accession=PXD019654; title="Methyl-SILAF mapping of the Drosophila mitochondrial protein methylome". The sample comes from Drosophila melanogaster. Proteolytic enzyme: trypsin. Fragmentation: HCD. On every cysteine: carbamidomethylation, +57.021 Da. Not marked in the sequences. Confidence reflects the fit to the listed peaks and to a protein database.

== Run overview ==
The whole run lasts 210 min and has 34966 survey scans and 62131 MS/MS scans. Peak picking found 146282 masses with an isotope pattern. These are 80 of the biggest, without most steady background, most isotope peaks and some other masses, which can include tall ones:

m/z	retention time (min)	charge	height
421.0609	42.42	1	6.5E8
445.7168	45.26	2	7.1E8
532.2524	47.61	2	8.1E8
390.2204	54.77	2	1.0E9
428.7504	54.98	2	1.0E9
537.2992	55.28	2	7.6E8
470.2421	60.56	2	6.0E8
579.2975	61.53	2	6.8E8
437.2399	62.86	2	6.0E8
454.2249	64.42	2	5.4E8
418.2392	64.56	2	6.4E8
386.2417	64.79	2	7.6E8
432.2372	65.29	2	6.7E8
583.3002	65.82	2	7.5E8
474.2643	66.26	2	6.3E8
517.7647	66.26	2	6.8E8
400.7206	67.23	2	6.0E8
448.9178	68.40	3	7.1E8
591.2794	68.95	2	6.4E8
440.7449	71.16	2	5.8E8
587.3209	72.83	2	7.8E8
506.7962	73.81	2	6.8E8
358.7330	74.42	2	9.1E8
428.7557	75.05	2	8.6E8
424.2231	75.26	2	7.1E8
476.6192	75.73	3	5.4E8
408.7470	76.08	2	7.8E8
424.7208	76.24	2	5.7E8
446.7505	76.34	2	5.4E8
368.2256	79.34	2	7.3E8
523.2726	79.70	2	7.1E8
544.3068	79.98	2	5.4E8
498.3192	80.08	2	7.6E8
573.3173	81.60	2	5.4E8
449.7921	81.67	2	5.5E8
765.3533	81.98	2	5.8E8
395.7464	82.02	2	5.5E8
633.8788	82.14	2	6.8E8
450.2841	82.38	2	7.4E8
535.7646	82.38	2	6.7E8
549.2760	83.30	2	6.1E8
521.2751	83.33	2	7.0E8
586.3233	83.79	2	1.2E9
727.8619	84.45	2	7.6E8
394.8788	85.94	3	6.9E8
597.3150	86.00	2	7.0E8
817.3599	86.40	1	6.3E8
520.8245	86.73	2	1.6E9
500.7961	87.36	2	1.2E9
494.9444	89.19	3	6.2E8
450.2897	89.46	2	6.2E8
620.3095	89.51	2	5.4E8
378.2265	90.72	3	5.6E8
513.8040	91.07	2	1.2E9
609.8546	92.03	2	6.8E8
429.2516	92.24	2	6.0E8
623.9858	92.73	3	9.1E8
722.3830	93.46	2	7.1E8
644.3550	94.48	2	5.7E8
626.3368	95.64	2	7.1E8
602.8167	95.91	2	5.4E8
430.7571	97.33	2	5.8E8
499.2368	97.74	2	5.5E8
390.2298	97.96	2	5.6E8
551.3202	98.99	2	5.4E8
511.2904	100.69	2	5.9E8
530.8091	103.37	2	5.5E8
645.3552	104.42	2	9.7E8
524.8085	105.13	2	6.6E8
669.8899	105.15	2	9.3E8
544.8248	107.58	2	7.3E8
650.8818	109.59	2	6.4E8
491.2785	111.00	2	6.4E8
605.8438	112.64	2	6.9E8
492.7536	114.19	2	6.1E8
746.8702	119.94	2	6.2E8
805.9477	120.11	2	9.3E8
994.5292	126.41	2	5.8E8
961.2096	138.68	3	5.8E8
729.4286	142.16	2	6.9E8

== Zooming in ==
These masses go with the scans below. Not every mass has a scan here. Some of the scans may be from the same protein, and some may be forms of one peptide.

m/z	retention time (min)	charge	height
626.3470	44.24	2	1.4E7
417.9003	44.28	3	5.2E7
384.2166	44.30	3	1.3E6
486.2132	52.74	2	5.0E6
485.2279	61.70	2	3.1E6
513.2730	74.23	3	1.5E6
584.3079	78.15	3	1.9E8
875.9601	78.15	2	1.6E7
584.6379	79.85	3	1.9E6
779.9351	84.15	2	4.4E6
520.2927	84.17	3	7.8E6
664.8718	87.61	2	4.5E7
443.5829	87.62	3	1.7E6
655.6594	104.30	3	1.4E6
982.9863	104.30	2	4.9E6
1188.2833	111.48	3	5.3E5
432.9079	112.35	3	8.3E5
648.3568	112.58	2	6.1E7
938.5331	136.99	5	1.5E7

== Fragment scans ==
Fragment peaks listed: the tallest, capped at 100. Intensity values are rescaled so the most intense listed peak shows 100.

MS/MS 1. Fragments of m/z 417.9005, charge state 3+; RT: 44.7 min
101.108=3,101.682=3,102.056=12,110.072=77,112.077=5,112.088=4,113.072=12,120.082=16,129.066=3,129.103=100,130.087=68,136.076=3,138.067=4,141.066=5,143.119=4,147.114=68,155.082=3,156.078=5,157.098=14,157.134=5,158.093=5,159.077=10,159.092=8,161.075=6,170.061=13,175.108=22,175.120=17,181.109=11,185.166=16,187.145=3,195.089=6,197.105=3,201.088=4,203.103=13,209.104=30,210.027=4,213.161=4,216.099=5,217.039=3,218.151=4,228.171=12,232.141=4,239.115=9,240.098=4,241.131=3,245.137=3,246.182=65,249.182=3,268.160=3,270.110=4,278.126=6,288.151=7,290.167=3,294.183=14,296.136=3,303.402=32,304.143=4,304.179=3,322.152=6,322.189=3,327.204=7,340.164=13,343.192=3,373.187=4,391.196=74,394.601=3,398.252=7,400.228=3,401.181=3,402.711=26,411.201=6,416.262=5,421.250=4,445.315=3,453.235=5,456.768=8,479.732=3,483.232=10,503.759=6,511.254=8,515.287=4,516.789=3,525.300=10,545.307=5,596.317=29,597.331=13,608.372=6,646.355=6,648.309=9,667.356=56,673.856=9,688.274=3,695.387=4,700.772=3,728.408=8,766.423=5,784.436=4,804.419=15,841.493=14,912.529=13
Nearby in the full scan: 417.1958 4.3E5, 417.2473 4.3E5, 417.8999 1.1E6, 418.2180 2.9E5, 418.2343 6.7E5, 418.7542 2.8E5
Annotated peaks: 147.114 is y1, 246.182 is y2, 181.109 is y3²⁺, 515.287 is y5, 728.408 is y7, 841.493 is y8, 421.250 is y8²⁺, 912.529 is y9, 456.768 is y9²⁺, 525.300 is y10²⁺, 203.103 is b2, 340.164 is b3, 411.201 is b4, 503.759 is b10²⁺, 129.103 is y1-H2O, 130.087 is y1-NH3, 228.171 is y2-H2O, 516.789 is y10-NH3²⁺, 322.152 is b3-H2O, 175.108 is a2, 270.110 is PGD internal, 322.189 is HAL internal, 398.252 is ALGR internal, 101.108 is imm K, 110.072 is imm H, 112.088 is imm R-NH3
Peptide: TTHALGRPGDVK (almost certain)

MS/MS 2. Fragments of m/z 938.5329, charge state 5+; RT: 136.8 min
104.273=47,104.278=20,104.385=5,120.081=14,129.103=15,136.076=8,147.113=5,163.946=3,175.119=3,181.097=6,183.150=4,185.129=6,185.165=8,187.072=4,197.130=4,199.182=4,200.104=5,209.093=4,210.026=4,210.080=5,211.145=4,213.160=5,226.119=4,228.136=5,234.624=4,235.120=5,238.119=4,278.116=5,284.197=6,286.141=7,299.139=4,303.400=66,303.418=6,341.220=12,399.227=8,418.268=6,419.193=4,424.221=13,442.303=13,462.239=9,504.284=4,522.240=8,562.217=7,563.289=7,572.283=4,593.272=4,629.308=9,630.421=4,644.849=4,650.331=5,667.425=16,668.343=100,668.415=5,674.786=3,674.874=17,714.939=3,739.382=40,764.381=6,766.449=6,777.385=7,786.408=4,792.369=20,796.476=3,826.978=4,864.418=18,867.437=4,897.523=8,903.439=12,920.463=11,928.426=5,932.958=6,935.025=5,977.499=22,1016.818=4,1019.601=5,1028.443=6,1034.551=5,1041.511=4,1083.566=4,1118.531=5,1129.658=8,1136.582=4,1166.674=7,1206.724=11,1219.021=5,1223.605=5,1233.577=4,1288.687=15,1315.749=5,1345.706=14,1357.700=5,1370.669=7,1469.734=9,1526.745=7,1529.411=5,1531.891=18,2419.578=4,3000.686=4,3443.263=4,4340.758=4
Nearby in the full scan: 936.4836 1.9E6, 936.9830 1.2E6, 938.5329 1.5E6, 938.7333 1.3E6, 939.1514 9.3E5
Annotated peaks: no ion series assigned
Peptide: no confident match

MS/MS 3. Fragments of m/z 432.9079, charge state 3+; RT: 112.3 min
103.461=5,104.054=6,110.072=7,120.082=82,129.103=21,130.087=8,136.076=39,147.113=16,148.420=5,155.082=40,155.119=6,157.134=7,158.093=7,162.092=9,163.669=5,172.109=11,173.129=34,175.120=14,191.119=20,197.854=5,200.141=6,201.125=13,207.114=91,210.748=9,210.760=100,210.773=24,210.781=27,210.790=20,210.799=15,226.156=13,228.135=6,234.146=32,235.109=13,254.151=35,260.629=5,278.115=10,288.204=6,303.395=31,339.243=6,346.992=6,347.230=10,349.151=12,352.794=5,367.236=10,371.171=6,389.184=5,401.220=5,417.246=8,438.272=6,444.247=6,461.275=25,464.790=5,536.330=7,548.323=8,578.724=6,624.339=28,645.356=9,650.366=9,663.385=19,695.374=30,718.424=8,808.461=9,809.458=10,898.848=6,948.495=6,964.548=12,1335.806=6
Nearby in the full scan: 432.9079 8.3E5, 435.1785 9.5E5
Annotated peaks: 147.113 is y1, 234.146 is y2, 347.230 is y3, 461.275 is y4, 624.339 is y5, 695.374 is y6, 808.461 is y7, 964.548 is y9, 235.109 is b2, 389.184 is b4, 129.103 is y1-H2O, 130.087 is y1-NH3, 444.247 is y4-NH3, 371.171 is b4-H2O, 207.114 is a2, 254.151 is PGV internal, 349.151 is AYN internal, 367.236 is PGVL internal, 401.220 is FPGV internal, 438.272 is PGVLA internal, 120.082 is imm F, 136.076 is imm Y, 809.458 is y7+i
Peptide: SFPGVLAYNISK picked at isotope +1 (almost certain)

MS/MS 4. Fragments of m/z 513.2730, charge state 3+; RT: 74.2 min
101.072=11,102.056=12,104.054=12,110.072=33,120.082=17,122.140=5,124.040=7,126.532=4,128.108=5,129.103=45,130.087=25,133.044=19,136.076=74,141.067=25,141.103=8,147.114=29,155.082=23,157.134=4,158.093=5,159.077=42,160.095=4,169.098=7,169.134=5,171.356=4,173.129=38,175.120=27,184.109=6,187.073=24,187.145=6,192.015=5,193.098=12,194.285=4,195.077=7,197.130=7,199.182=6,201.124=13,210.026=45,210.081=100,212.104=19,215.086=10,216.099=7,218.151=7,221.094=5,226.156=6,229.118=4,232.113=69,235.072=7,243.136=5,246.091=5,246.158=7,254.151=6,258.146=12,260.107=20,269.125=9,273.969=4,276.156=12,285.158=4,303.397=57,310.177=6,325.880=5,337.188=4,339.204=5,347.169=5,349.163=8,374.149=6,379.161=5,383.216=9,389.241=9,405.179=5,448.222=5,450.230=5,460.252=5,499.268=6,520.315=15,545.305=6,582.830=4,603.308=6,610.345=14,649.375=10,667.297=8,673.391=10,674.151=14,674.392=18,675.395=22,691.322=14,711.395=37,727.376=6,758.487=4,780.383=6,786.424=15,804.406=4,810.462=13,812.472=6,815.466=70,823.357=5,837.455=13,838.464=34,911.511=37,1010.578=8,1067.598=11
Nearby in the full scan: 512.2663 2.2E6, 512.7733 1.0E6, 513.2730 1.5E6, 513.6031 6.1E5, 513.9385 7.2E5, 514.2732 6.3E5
Annotated peaks: 175.120 is y1, 246.158 is y2, 383.216 is y3, 610.345 is y5, 711.395 is y6, 810.462 is y7, 911.511 is y8, 1010.578 is y9, 1067.598 is y10, 582.830 is y11²⁺, 260.107 is b2, 374.149 is b3, 158.093 is y1-NH3, 133.044 is a1, 232.113 is a2, 254.151 is PGV internal, 258.146 is GVT internal, 269.125 is NPG internal, 110.072 is imm H
Peptide: CVNPGVTVTNLHAR (almost certain)

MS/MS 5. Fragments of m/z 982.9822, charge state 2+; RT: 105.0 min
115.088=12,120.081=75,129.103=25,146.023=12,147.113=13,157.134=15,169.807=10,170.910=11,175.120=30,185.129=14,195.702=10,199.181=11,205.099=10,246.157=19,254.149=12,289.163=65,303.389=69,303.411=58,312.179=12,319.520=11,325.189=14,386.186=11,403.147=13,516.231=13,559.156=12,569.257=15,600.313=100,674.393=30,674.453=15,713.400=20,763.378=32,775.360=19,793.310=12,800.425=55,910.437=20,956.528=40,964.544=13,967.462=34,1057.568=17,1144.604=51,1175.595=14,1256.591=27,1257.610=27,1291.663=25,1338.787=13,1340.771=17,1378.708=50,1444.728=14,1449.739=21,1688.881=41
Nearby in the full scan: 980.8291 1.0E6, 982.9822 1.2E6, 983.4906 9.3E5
Annotated peaks: 175.120 is y1, 289.163 is y3, 600.313 is y6, 713.400 is y7, 800.425 is y8, 956.528 is y10, 1057.568 is y11, 1144.604 is y12, 1291.663 is y13, 1378.708 is y14, 1449.739 is y15, 185.129 is b2, 516.231 is b5, 254.149 is b3-H2O, 569.257 is b6-H2O, 157.134 is a2, 403.147 is ASDE internal, 120.081 is imm F
Peptide: LASDEASFSTGVSLPVDGGR (almost certain)

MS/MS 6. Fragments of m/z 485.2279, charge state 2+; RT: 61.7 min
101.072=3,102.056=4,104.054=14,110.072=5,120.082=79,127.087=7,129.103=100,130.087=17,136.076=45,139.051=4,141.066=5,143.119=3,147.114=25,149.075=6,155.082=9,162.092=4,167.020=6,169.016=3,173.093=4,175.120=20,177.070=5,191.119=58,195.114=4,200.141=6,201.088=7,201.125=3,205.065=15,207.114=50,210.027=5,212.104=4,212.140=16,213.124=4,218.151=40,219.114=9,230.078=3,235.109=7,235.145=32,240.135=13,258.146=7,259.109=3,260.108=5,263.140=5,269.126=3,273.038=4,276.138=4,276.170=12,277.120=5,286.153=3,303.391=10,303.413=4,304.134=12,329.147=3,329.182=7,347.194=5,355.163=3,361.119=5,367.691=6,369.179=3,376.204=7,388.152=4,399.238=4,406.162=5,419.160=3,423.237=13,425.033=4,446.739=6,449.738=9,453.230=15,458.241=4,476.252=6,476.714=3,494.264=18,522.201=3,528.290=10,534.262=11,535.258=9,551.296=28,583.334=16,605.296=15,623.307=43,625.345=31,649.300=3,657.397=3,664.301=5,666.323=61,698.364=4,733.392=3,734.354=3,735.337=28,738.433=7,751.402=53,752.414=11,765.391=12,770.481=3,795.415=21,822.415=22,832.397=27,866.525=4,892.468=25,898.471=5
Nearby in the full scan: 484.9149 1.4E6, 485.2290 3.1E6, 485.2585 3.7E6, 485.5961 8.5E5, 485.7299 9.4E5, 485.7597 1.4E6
Annotated peaks: 175.120 is y1, 276.170 is y2, 423.237 is y3, 551.296 is y4, 666.323 is y5, 765.391 is y6, 822.415 is y7, 205.065 is b2, 304.134 is b3, 419.160 is b4, 649.300 is y5-NH3, 141.066 is b2-CH4SO, 240.135 is b3-CH4SO, 355.163 is b4-CH4SO, 177.070 is a2, 276.138 is a3, 453.230 is parent-CH4SO²⁺, 476.714 is parent-NH3²⁺, 101.072 is imm Q, 104.054 is imm M, 120.082 is imm F
Peptide: M[Oxidation]GVDQFTR (almost certain)
Likely also present: AFKEFEAK, charge 2, m/z 485.26; its peaks: 147.114 is y1, 218.151 is y2, 219.114 is b2, 347.194 is y3, 476.252 is b4, 494.264 is y4, 623.307 is y5, 751.402 is y6, 898.471 is y7

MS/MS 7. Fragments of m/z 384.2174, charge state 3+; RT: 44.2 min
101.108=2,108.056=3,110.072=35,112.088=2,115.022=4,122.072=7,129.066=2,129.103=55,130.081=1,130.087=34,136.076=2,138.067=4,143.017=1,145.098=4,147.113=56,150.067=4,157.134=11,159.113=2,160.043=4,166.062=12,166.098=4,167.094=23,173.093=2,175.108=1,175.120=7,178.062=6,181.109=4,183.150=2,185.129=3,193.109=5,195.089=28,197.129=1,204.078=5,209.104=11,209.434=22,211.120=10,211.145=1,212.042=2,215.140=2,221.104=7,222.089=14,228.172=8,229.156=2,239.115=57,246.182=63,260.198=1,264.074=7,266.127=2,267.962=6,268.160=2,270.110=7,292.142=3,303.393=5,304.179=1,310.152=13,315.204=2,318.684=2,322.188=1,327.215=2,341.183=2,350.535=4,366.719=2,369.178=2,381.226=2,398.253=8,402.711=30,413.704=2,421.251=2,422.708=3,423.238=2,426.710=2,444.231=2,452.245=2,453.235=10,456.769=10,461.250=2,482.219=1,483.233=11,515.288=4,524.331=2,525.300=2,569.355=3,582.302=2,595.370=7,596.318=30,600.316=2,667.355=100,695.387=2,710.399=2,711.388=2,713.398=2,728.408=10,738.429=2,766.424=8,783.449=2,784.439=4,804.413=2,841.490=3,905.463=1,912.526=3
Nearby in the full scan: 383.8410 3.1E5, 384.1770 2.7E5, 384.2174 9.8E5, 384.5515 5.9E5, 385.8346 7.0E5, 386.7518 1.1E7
Against scan 1, the neutral mass is about 101.05 Da lighter. The two peak together, so the shorter may have broken off the longer in the ion source. Recurring here: scan 1's y3²⁺, y5, y7, y8, y8²⁺, y9, y9²⁺ and y10²⁺. Moved by the same mass, divided by the ion's charge: scan 1's b3 to 239.115 (b2 here), b4 to 310.152 (b3 here), b10²⁺ to 453.235 (b9²⁺ here).
Annotated peaks: 147.113 is y1, 246.182 is y2, 181.109 is y3²⁺, 515.288 is y5, 728.408 is y7, 841.490 is y8, 421.251 is y8²⁺, 912.526 is y9, 456.769 is y9²⁺, 525.300 is y10²⁺, 350.535 is y10³⁺, 239.115 is b2, 310.152 is b3, 423.238 is b4, 318.684 is b6²⁺, 905.463 is b9, 453.235 is b9²⁺, 129.103 is y1-H2O, 130.087 is y1-NH3, 228.172 is y2-H2O, 229.156 is y2-NH3, 710.399 is y7-H2O, 711.388 is y7-NH3, 221.104 is b2-H2O, 292.142 is b3-H2O, 444.231 is b9-H2O²⁺, 211.120 is a2, 270.110 is PGD internal, 322.188 is HAL internal, 327.215 is LGR internal, 369.178 is PGDV internal, 398.253 is ALGR internal, 101.108 is imm K, 110.072 is imm H, 112.088 is imm R-NH3
Peptide: THALGRPGDVK (almost certain)

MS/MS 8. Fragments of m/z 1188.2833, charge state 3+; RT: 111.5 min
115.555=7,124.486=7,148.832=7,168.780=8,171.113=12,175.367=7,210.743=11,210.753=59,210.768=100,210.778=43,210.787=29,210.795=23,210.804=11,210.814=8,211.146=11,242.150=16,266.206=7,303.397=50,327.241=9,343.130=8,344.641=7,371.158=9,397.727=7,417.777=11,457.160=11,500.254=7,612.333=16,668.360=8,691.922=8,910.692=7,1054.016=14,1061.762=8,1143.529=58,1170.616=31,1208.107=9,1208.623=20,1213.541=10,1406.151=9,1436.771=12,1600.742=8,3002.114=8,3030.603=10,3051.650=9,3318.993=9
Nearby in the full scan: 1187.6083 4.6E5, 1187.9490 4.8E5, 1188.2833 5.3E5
Annotated peaks: no ion series assigned
Peptide: no reliable match

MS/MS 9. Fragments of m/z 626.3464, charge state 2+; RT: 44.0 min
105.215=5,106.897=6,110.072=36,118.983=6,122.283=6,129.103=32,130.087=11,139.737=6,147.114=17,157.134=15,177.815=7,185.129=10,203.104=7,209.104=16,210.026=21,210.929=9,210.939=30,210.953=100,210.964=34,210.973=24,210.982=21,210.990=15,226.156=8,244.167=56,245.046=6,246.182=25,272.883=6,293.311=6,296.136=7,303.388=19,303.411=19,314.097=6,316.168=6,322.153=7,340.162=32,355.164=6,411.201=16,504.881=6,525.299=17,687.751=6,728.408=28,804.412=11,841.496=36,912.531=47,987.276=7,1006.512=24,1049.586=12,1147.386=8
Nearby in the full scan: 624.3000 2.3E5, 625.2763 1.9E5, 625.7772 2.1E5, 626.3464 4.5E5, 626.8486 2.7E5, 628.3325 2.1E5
The same neutral mass as scan 1, at another charge. The peaks in common include that scan's b3, b4, y1, y2, y7, y8, y9 and y10²⁺.
Annotated peaks: 147.114 is y1, 246.182 is y2, 728.408 is y7, 841.496 is y8, 912.531 is y9, 1049.586 is y10, 525.299 is y10²⁺, 203.104 is b2, 340.162 is b3, 411.201 is b4, 1006.512 is b10, 129.103 is y1-H2O, 130.087 is y1-NH3, 322.153 is b3-H2O, 110.072 is imm H
Peptide: TTHALGRPGDVK (almost certain)

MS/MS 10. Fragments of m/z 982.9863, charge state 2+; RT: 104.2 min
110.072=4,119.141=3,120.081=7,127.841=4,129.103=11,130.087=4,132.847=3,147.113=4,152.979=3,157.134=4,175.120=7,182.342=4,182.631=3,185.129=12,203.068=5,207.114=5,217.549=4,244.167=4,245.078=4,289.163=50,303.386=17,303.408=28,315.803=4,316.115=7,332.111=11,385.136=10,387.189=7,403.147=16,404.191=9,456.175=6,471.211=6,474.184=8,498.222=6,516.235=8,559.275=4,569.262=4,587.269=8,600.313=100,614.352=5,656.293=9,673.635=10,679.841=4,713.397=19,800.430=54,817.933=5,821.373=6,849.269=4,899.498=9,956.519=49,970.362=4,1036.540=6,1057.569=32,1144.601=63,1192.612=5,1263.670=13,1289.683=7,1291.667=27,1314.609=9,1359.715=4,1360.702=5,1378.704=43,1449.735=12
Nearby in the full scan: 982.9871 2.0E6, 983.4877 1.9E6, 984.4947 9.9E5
The same precursor as scan 5. Shared peaks include that scan's y7, y8, y10, y11, y12, y13, y14 and y15.
Annotated peaks: 175.120 is y1, 289.163 is y3, 404.191 is y4, 600.313 is y6, 713.397 is y7, 800.430 is y8, 899.498 is y9, 956.519 is y10, 1057.569 is y11, 1144.601 is y12, 1291.667 is y13, 1378.704 is y14, 1449.735 is y15, 185.129 is b2, 387.189 is b4, 516.235 is b5, 587.269 is b6, 821.373 is b8, 1360.702 is y14-H2O, 498.222 is b5-H2O, 569.262 is b6-H2O, 656.293 is b7-H2O, 157.134 is a2, 244.167 is a3, 559.275 is a6, 203.068 is SD internal, 245.078 is DE internal, 316.115 is DEA internal, 332.111 is SDE internal, 403.147 is ASDE internal, 120.081 is imm F
Peptide: LASDEASFSTGVSLPVDGGR (almost certain)

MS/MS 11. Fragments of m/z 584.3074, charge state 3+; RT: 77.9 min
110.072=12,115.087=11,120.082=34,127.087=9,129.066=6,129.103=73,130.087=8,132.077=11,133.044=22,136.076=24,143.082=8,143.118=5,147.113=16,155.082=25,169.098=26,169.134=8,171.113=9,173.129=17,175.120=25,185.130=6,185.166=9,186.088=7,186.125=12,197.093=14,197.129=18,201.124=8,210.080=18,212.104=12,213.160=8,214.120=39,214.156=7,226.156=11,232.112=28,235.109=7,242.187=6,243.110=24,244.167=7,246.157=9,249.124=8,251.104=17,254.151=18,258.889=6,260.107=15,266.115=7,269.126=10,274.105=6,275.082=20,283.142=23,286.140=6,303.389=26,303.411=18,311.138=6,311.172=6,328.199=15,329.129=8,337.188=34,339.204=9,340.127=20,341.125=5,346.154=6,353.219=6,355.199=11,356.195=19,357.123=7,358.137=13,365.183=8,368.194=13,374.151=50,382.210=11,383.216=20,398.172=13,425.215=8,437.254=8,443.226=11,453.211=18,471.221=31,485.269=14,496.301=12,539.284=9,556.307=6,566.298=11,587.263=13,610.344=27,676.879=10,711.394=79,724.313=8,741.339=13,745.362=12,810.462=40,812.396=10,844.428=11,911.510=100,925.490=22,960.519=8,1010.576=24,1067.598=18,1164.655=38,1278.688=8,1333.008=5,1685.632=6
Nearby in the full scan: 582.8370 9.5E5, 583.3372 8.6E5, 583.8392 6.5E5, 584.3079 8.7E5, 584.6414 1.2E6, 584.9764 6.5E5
Compared with scan 4, this peptide measures about 213.10 Da heavier. The peaks in common include scan 4's y2, y3, y5, y6, y7, y8, y9 and y10. Moved by the same mass: that scan's b3 to 587.263 (b5 here).
Annotated peaks: 175.120 is y1, 246.157 is y2, 383.216 is y3, 496.301 is y4, 610.344 is y5, 711.394 is y6, 810.462 is y7, 911.510 is y8, 1010.576 is y9, 1067.598 is y10, 1164.655 is y11, 1278.688 is y12, 214.120 is b2, 374.151 is b3, 587.263 is b5, 741.339 is b7, 197.093 is b2-NH3, 357.123 is b3-NH3, 724.313 is b7-NH3, 186.125 is a2, 346.154 is a3, 254.151 is PGV internal, 269.126 is NPG internal, 311.172 is VNP internal, 355.199 is PGVT internal, 368.194 is VNPG internal, 110.072 is imm H, 133.044 is imm C(cam)
Peptide: VNCVNPGVTVTNLHAR (almost certain)

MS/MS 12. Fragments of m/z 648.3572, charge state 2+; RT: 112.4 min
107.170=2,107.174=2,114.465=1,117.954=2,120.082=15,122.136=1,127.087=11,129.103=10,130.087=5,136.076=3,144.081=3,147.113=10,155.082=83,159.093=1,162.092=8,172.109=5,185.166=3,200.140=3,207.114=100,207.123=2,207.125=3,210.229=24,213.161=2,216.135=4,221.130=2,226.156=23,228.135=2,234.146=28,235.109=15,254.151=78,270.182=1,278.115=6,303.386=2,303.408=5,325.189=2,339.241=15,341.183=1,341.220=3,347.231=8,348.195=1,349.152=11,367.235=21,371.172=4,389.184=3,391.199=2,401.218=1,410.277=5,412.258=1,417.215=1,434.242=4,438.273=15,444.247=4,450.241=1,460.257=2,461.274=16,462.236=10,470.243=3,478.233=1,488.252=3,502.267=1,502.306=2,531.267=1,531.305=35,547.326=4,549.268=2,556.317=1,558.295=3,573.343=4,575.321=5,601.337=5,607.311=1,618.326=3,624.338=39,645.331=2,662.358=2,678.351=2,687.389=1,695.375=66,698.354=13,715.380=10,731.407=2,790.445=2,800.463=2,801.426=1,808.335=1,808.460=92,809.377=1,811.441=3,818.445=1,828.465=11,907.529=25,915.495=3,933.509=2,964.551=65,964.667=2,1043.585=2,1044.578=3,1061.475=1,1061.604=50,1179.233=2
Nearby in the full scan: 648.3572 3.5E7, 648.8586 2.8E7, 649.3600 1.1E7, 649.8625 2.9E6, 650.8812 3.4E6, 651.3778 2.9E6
Annotated peaks: 147.113 is y1, 234.146 is y2, 347.231 is y3, 461.274 is y4, 624.338 is y5, 695.375 is y6, 348.195 is y6²⁺, 808.460 is y7, 907.529 is y8, 964.551 is y9, 1061.604 is y10, 531.305 is y10²⁺, 235.109 is b2, 389.184 is b4, 488.252 is b5, 601.337 is b6, 129.103 is y1-H2O, 130.087 is y1-NH3, 216.135 is y2-H2O, 444.247 is y4-NH3, 607.311 is y5-NH3, 678.351 is y6-NH3, 790.445 is y7-H2O, 1043.585 is y10-H2O, 1044.578 is y10-NH3, 371.172 is b4-H2O, 470.243 is b5-H2O, 207.114 is a2, 460.257 is a5, 573.343 is a6, 127.087 is PG-CO internal, 155.082 is PG internal, 185.166 is VL-CO internal, 200.140 is NI-CO internal, 213.161 is VL internal, 228.135 is NI internal, 254.151 is PGV internal, 270.182 is GVL internal, 278.115 is YN internal, 341.220 is GVLA internal, 349.152 is AYN internal, 367.235 is PGVL internal, 391.199 is YNI internal, 401.218 is FPGV internal, 438.273 is PGVLA internal, 462.236 is LAYN internal, 478.233 is YNIS internal, 120.082 is imm F, 136.076 is imm Y
Peptide: SFPGVLAYNISK (almost certain)

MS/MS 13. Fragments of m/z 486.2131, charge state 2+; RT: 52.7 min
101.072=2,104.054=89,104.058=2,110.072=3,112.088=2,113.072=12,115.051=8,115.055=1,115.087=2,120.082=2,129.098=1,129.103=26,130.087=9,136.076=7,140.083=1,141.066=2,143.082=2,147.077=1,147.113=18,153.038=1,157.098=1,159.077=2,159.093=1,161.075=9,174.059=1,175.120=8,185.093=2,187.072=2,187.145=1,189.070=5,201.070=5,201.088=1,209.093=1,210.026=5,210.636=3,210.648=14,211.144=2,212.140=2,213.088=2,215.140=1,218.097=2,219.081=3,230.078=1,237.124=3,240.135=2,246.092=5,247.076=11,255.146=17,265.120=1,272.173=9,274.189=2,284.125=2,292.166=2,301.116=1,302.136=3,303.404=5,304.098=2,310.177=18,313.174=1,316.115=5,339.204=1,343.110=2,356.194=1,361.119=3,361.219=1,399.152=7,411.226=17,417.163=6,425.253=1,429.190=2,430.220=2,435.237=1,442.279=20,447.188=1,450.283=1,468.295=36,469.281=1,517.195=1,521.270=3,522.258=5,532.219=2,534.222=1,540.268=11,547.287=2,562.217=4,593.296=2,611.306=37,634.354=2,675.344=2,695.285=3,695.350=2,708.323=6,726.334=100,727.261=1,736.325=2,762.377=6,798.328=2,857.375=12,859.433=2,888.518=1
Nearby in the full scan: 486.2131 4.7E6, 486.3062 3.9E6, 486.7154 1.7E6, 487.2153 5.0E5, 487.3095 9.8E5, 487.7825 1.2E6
Annotated peaks: 147.113 is y1, 310.177 is y2, 411.226 is y3, 540.268 is y4, 611.306 is y5, 726.334 is y6, 857.375 is y7, 429.190 is y7²⁺, 115.051 is b2, 246.092 is b3, 361.119 is b4, 129.103 is y1-H2O, 130.087 is y1-NH3, 292.166 is y2-H2O, 522.258 is y4-H2O, 593.296 is y5-H2O, 708.323 is y6-H2O, 343.110 is b4-H2O, 218.097 is a3, 159.077 is DA-CO internal, 161.075 is GM-CO internal, 187.072 is DA internal, 189.070 is GM internal, 201.088 is AE internal, 219.081 is MD-CO internal, 237.124 is TY-CO internal, 247.076 is MD internal, 265.120 is TY internal, 284.125 is AET-H2O internal, 302.136 is AET internal, 304.098 is GMD internal, 316.115 is DAE internal, 417.163 is DAET internal, 104.054 is imm M, 136.076 is imm Y
Peptide: GGMDAETYK (almost certain)

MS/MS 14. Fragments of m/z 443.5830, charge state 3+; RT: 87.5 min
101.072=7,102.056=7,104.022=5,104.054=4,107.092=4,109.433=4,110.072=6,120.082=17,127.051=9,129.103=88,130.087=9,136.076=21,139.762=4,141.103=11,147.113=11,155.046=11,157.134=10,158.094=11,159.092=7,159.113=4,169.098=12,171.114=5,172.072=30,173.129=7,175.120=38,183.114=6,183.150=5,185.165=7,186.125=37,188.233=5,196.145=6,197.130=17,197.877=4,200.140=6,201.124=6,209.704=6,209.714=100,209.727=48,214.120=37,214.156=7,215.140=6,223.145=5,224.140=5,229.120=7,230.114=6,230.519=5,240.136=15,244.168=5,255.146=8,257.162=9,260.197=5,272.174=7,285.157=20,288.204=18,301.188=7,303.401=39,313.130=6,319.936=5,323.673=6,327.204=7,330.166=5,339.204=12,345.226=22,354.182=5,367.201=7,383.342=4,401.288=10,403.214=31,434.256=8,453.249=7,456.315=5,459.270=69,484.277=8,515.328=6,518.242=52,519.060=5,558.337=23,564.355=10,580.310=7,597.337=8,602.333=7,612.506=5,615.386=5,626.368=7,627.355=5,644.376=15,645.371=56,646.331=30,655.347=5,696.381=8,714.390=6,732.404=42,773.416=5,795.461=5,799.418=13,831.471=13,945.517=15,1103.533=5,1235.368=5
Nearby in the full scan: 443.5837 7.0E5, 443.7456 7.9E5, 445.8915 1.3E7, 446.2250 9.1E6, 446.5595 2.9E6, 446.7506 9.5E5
Annotated peaks: 175.120 is y1, 288.204 is y2, 345.226 is y3, 459.270 is y4, 558.337 is y5, 645.371 is y6, 732.404 is y7, 831.471 is y8, 945.517 is y9, 172.072 is b2, 285.157 is b3, 597.337 is b6, 158.094 is y1-NH3, 627.355 is y6-H2O, 714.390 is y7-H2O, 155.046 is b2-NH3, 367.201 is b4-NH3, 580.310 is b6-NH3, 257.162 is a3, 327.204 is NIV internal
Peptide: GNIVNVSSVNGIR (almost certain)

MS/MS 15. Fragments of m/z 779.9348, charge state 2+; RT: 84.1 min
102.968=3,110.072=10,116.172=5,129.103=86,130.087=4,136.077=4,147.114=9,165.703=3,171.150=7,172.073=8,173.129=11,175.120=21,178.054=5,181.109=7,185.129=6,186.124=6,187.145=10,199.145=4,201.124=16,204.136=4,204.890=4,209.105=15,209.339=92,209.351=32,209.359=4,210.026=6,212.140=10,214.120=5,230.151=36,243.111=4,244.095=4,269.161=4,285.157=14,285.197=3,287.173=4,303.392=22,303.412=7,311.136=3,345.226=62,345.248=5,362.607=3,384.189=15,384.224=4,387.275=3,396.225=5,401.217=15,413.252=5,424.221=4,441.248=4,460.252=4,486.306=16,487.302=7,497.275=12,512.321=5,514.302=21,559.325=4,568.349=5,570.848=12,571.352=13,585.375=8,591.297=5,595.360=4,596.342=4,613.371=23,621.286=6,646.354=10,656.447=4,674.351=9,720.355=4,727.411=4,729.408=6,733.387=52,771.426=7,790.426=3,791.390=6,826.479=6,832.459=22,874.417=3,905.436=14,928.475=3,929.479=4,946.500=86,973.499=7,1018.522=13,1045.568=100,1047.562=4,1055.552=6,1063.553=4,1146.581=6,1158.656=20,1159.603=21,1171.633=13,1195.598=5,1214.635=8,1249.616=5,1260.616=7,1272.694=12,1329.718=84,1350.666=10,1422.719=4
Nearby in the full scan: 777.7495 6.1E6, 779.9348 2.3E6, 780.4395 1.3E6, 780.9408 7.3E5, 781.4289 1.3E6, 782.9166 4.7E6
Annotated peaks: 175.120 is y1, 345.226 is y3, 460.252 is y4, 559.325 is y5, 646.354 is y6, 733.387 is y7, 832.459 is y8, 946.500 is y9, 1045.568 is y10, 1158.656 is y11, 1272.694 is y12, 1329.718 is y13, 729.408 is y14²⁺, 230.151 is b2, 287.173 is b3, 401.217 is b4, 514.302 is b5, 613.371 is b6, 727.411 is b7, 826.479 is b8, 1214.635 is b12, 929.479 is y9-NH3, 212.140 is b2-H2O, 269.161 is b3-H2O, 384.189 is b4-NH3, 497.275 is b5-NH3, 595.360 is b6-H2O, 596.342 is b6-NH3, 486.306 is a5, 585.375 is a6, 771.426 is parent-NH3²⁺, 172.073 is GN internal, 186.124 is KG internal, 214.120 is VN internal, 285.157 is GNI internal, 384.224 is GNIV internal, 413.252 is KGNI internal, 441.248 is NIVN internal
Peptide: TKGNIVNVSSVN[Deamidated]GIR (almost certain)

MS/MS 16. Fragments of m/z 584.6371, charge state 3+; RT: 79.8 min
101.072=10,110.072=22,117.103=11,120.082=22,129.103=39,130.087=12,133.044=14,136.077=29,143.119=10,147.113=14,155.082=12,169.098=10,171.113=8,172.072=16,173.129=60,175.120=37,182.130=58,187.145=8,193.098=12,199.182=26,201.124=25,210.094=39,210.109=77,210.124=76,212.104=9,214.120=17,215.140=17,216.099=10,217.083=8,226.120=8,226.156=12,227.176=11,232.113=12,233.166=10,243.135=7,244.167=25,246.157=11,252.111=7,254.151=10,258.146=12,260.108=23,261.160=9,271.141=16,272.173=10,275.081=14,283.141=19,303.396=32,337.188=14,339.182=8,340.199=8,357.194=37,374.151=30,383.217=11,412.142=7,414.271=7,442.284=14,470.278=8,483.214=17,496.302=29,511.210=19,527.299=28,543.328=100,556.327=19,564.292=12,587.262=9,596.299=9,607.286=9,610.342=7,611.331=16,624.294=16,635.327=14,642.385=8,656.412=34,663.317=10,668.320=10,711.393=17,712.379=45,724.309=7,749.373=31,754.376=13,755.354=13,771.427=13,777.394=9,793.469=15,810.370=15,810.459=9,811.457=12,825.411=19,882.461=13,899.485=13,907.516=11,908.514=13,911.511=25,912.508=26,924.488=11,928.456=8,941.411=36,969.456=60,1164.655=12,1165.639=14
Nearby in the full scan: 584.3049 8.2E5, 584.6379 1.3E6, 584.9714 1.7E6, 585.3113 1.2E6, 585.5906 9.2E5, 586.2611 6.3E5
Against scan 11, the neutral mass is about 0.99 Da heavier. The peaks in common include that scan's b2, b3, b5, y1, y2, y3 and y4. Moved by the same mass: scan 11's y5 to 611.331, y6 to 712.379, y11 to 1165.639.
Annotated peaks: 175.120 is y1, 246.157 is y2, 383.217 is y3, 496.302 is y4, 611.331 is y5, 712.379 is y6, 1165.639 is y11, 214.120 is b2, 374.151 is b3, 587.262 is b5, 724.309 is b7-NH3, 110.072 is imm H, 133.044 is imm C(cam)
Peptide: VNCVNPGVTVTN[Deamidated]LHAR (more likely than not); alternatively VNCVN[Deamidated]PGVTVTNLHAR (less likely)
The fragments leave the site open.

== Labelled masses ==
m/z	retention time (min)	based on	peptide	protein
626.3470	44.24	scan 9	TTHALGRPGDVK	RH24570p (Q8IGG7)
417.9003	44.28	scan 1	TTHALGRPGDVK	RH24570p (Q8IGG7)
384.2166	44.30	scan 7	THALGRPGDVK	RH24570p (Q8IGG7)
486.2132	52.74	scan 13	GGMDAETYK	RH24570p (Q8IGG7)
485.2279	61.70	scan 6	M[Oxidation]GVDQFTR	RH24570p (Q8IGG7)
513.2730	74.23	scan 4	CVNPGVTVTNLHAR	RH24570p (Q8IGG7)
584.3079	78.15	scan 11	VNCVNPGVTVTNLHAR	RH24570p (Q8IGG7)
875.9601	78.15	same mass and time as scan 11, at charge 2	VNCVNPGVTVTNLHAR	RH24570p (Q8IGG7)
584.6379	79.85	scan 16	VNCVNPGVTVTN[Deamidated]LHAR (site uncertain)	RH24570p (Q8IGG7)
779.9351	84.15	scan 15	TKGNIVNVSSVN[Deamidated]GIR	RH24570p (Q8IGG7)
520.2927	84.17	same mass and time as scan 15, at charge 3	TKGNIVNVSSVN[Deamidated]GIR	RH24570p (Q8IGG7)
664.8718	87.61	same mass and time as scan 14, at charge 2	GNIVNVSSVNGIR	RH24570p (Q8IGG7)
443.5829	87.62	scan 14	GNIVNVSSVNGIR	RH24570p (Q8IGG7)
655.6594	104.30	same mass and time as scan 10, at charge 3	LASDEASFSTGVSLPVDGGR	RH24570p (Q8IGG7)
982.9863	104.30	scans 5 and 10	LASDEASFSTGVSLPVDGGR	RH24570p (Q8IGG7)
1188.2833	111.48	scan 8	no label	-
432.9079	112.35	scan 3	SFPGVLAYNISK picked at isotope +1	RH24570p (Q8IGG7)
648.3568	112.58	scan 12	SFPGVLAYNISK	RH24570p (Q8IGG7)
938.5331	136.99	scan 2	no label	-

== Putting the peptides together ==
- Scans 1, 3, 4, 5, 6, 7, 9, 10, 11, 12, 13, 14, 15 and 16: 10 peptides of RH24570p (CG2907, Q8IGG7). These scans cover residues 145-179, 192-216, 224-235 and 244-263 of its 269 residues.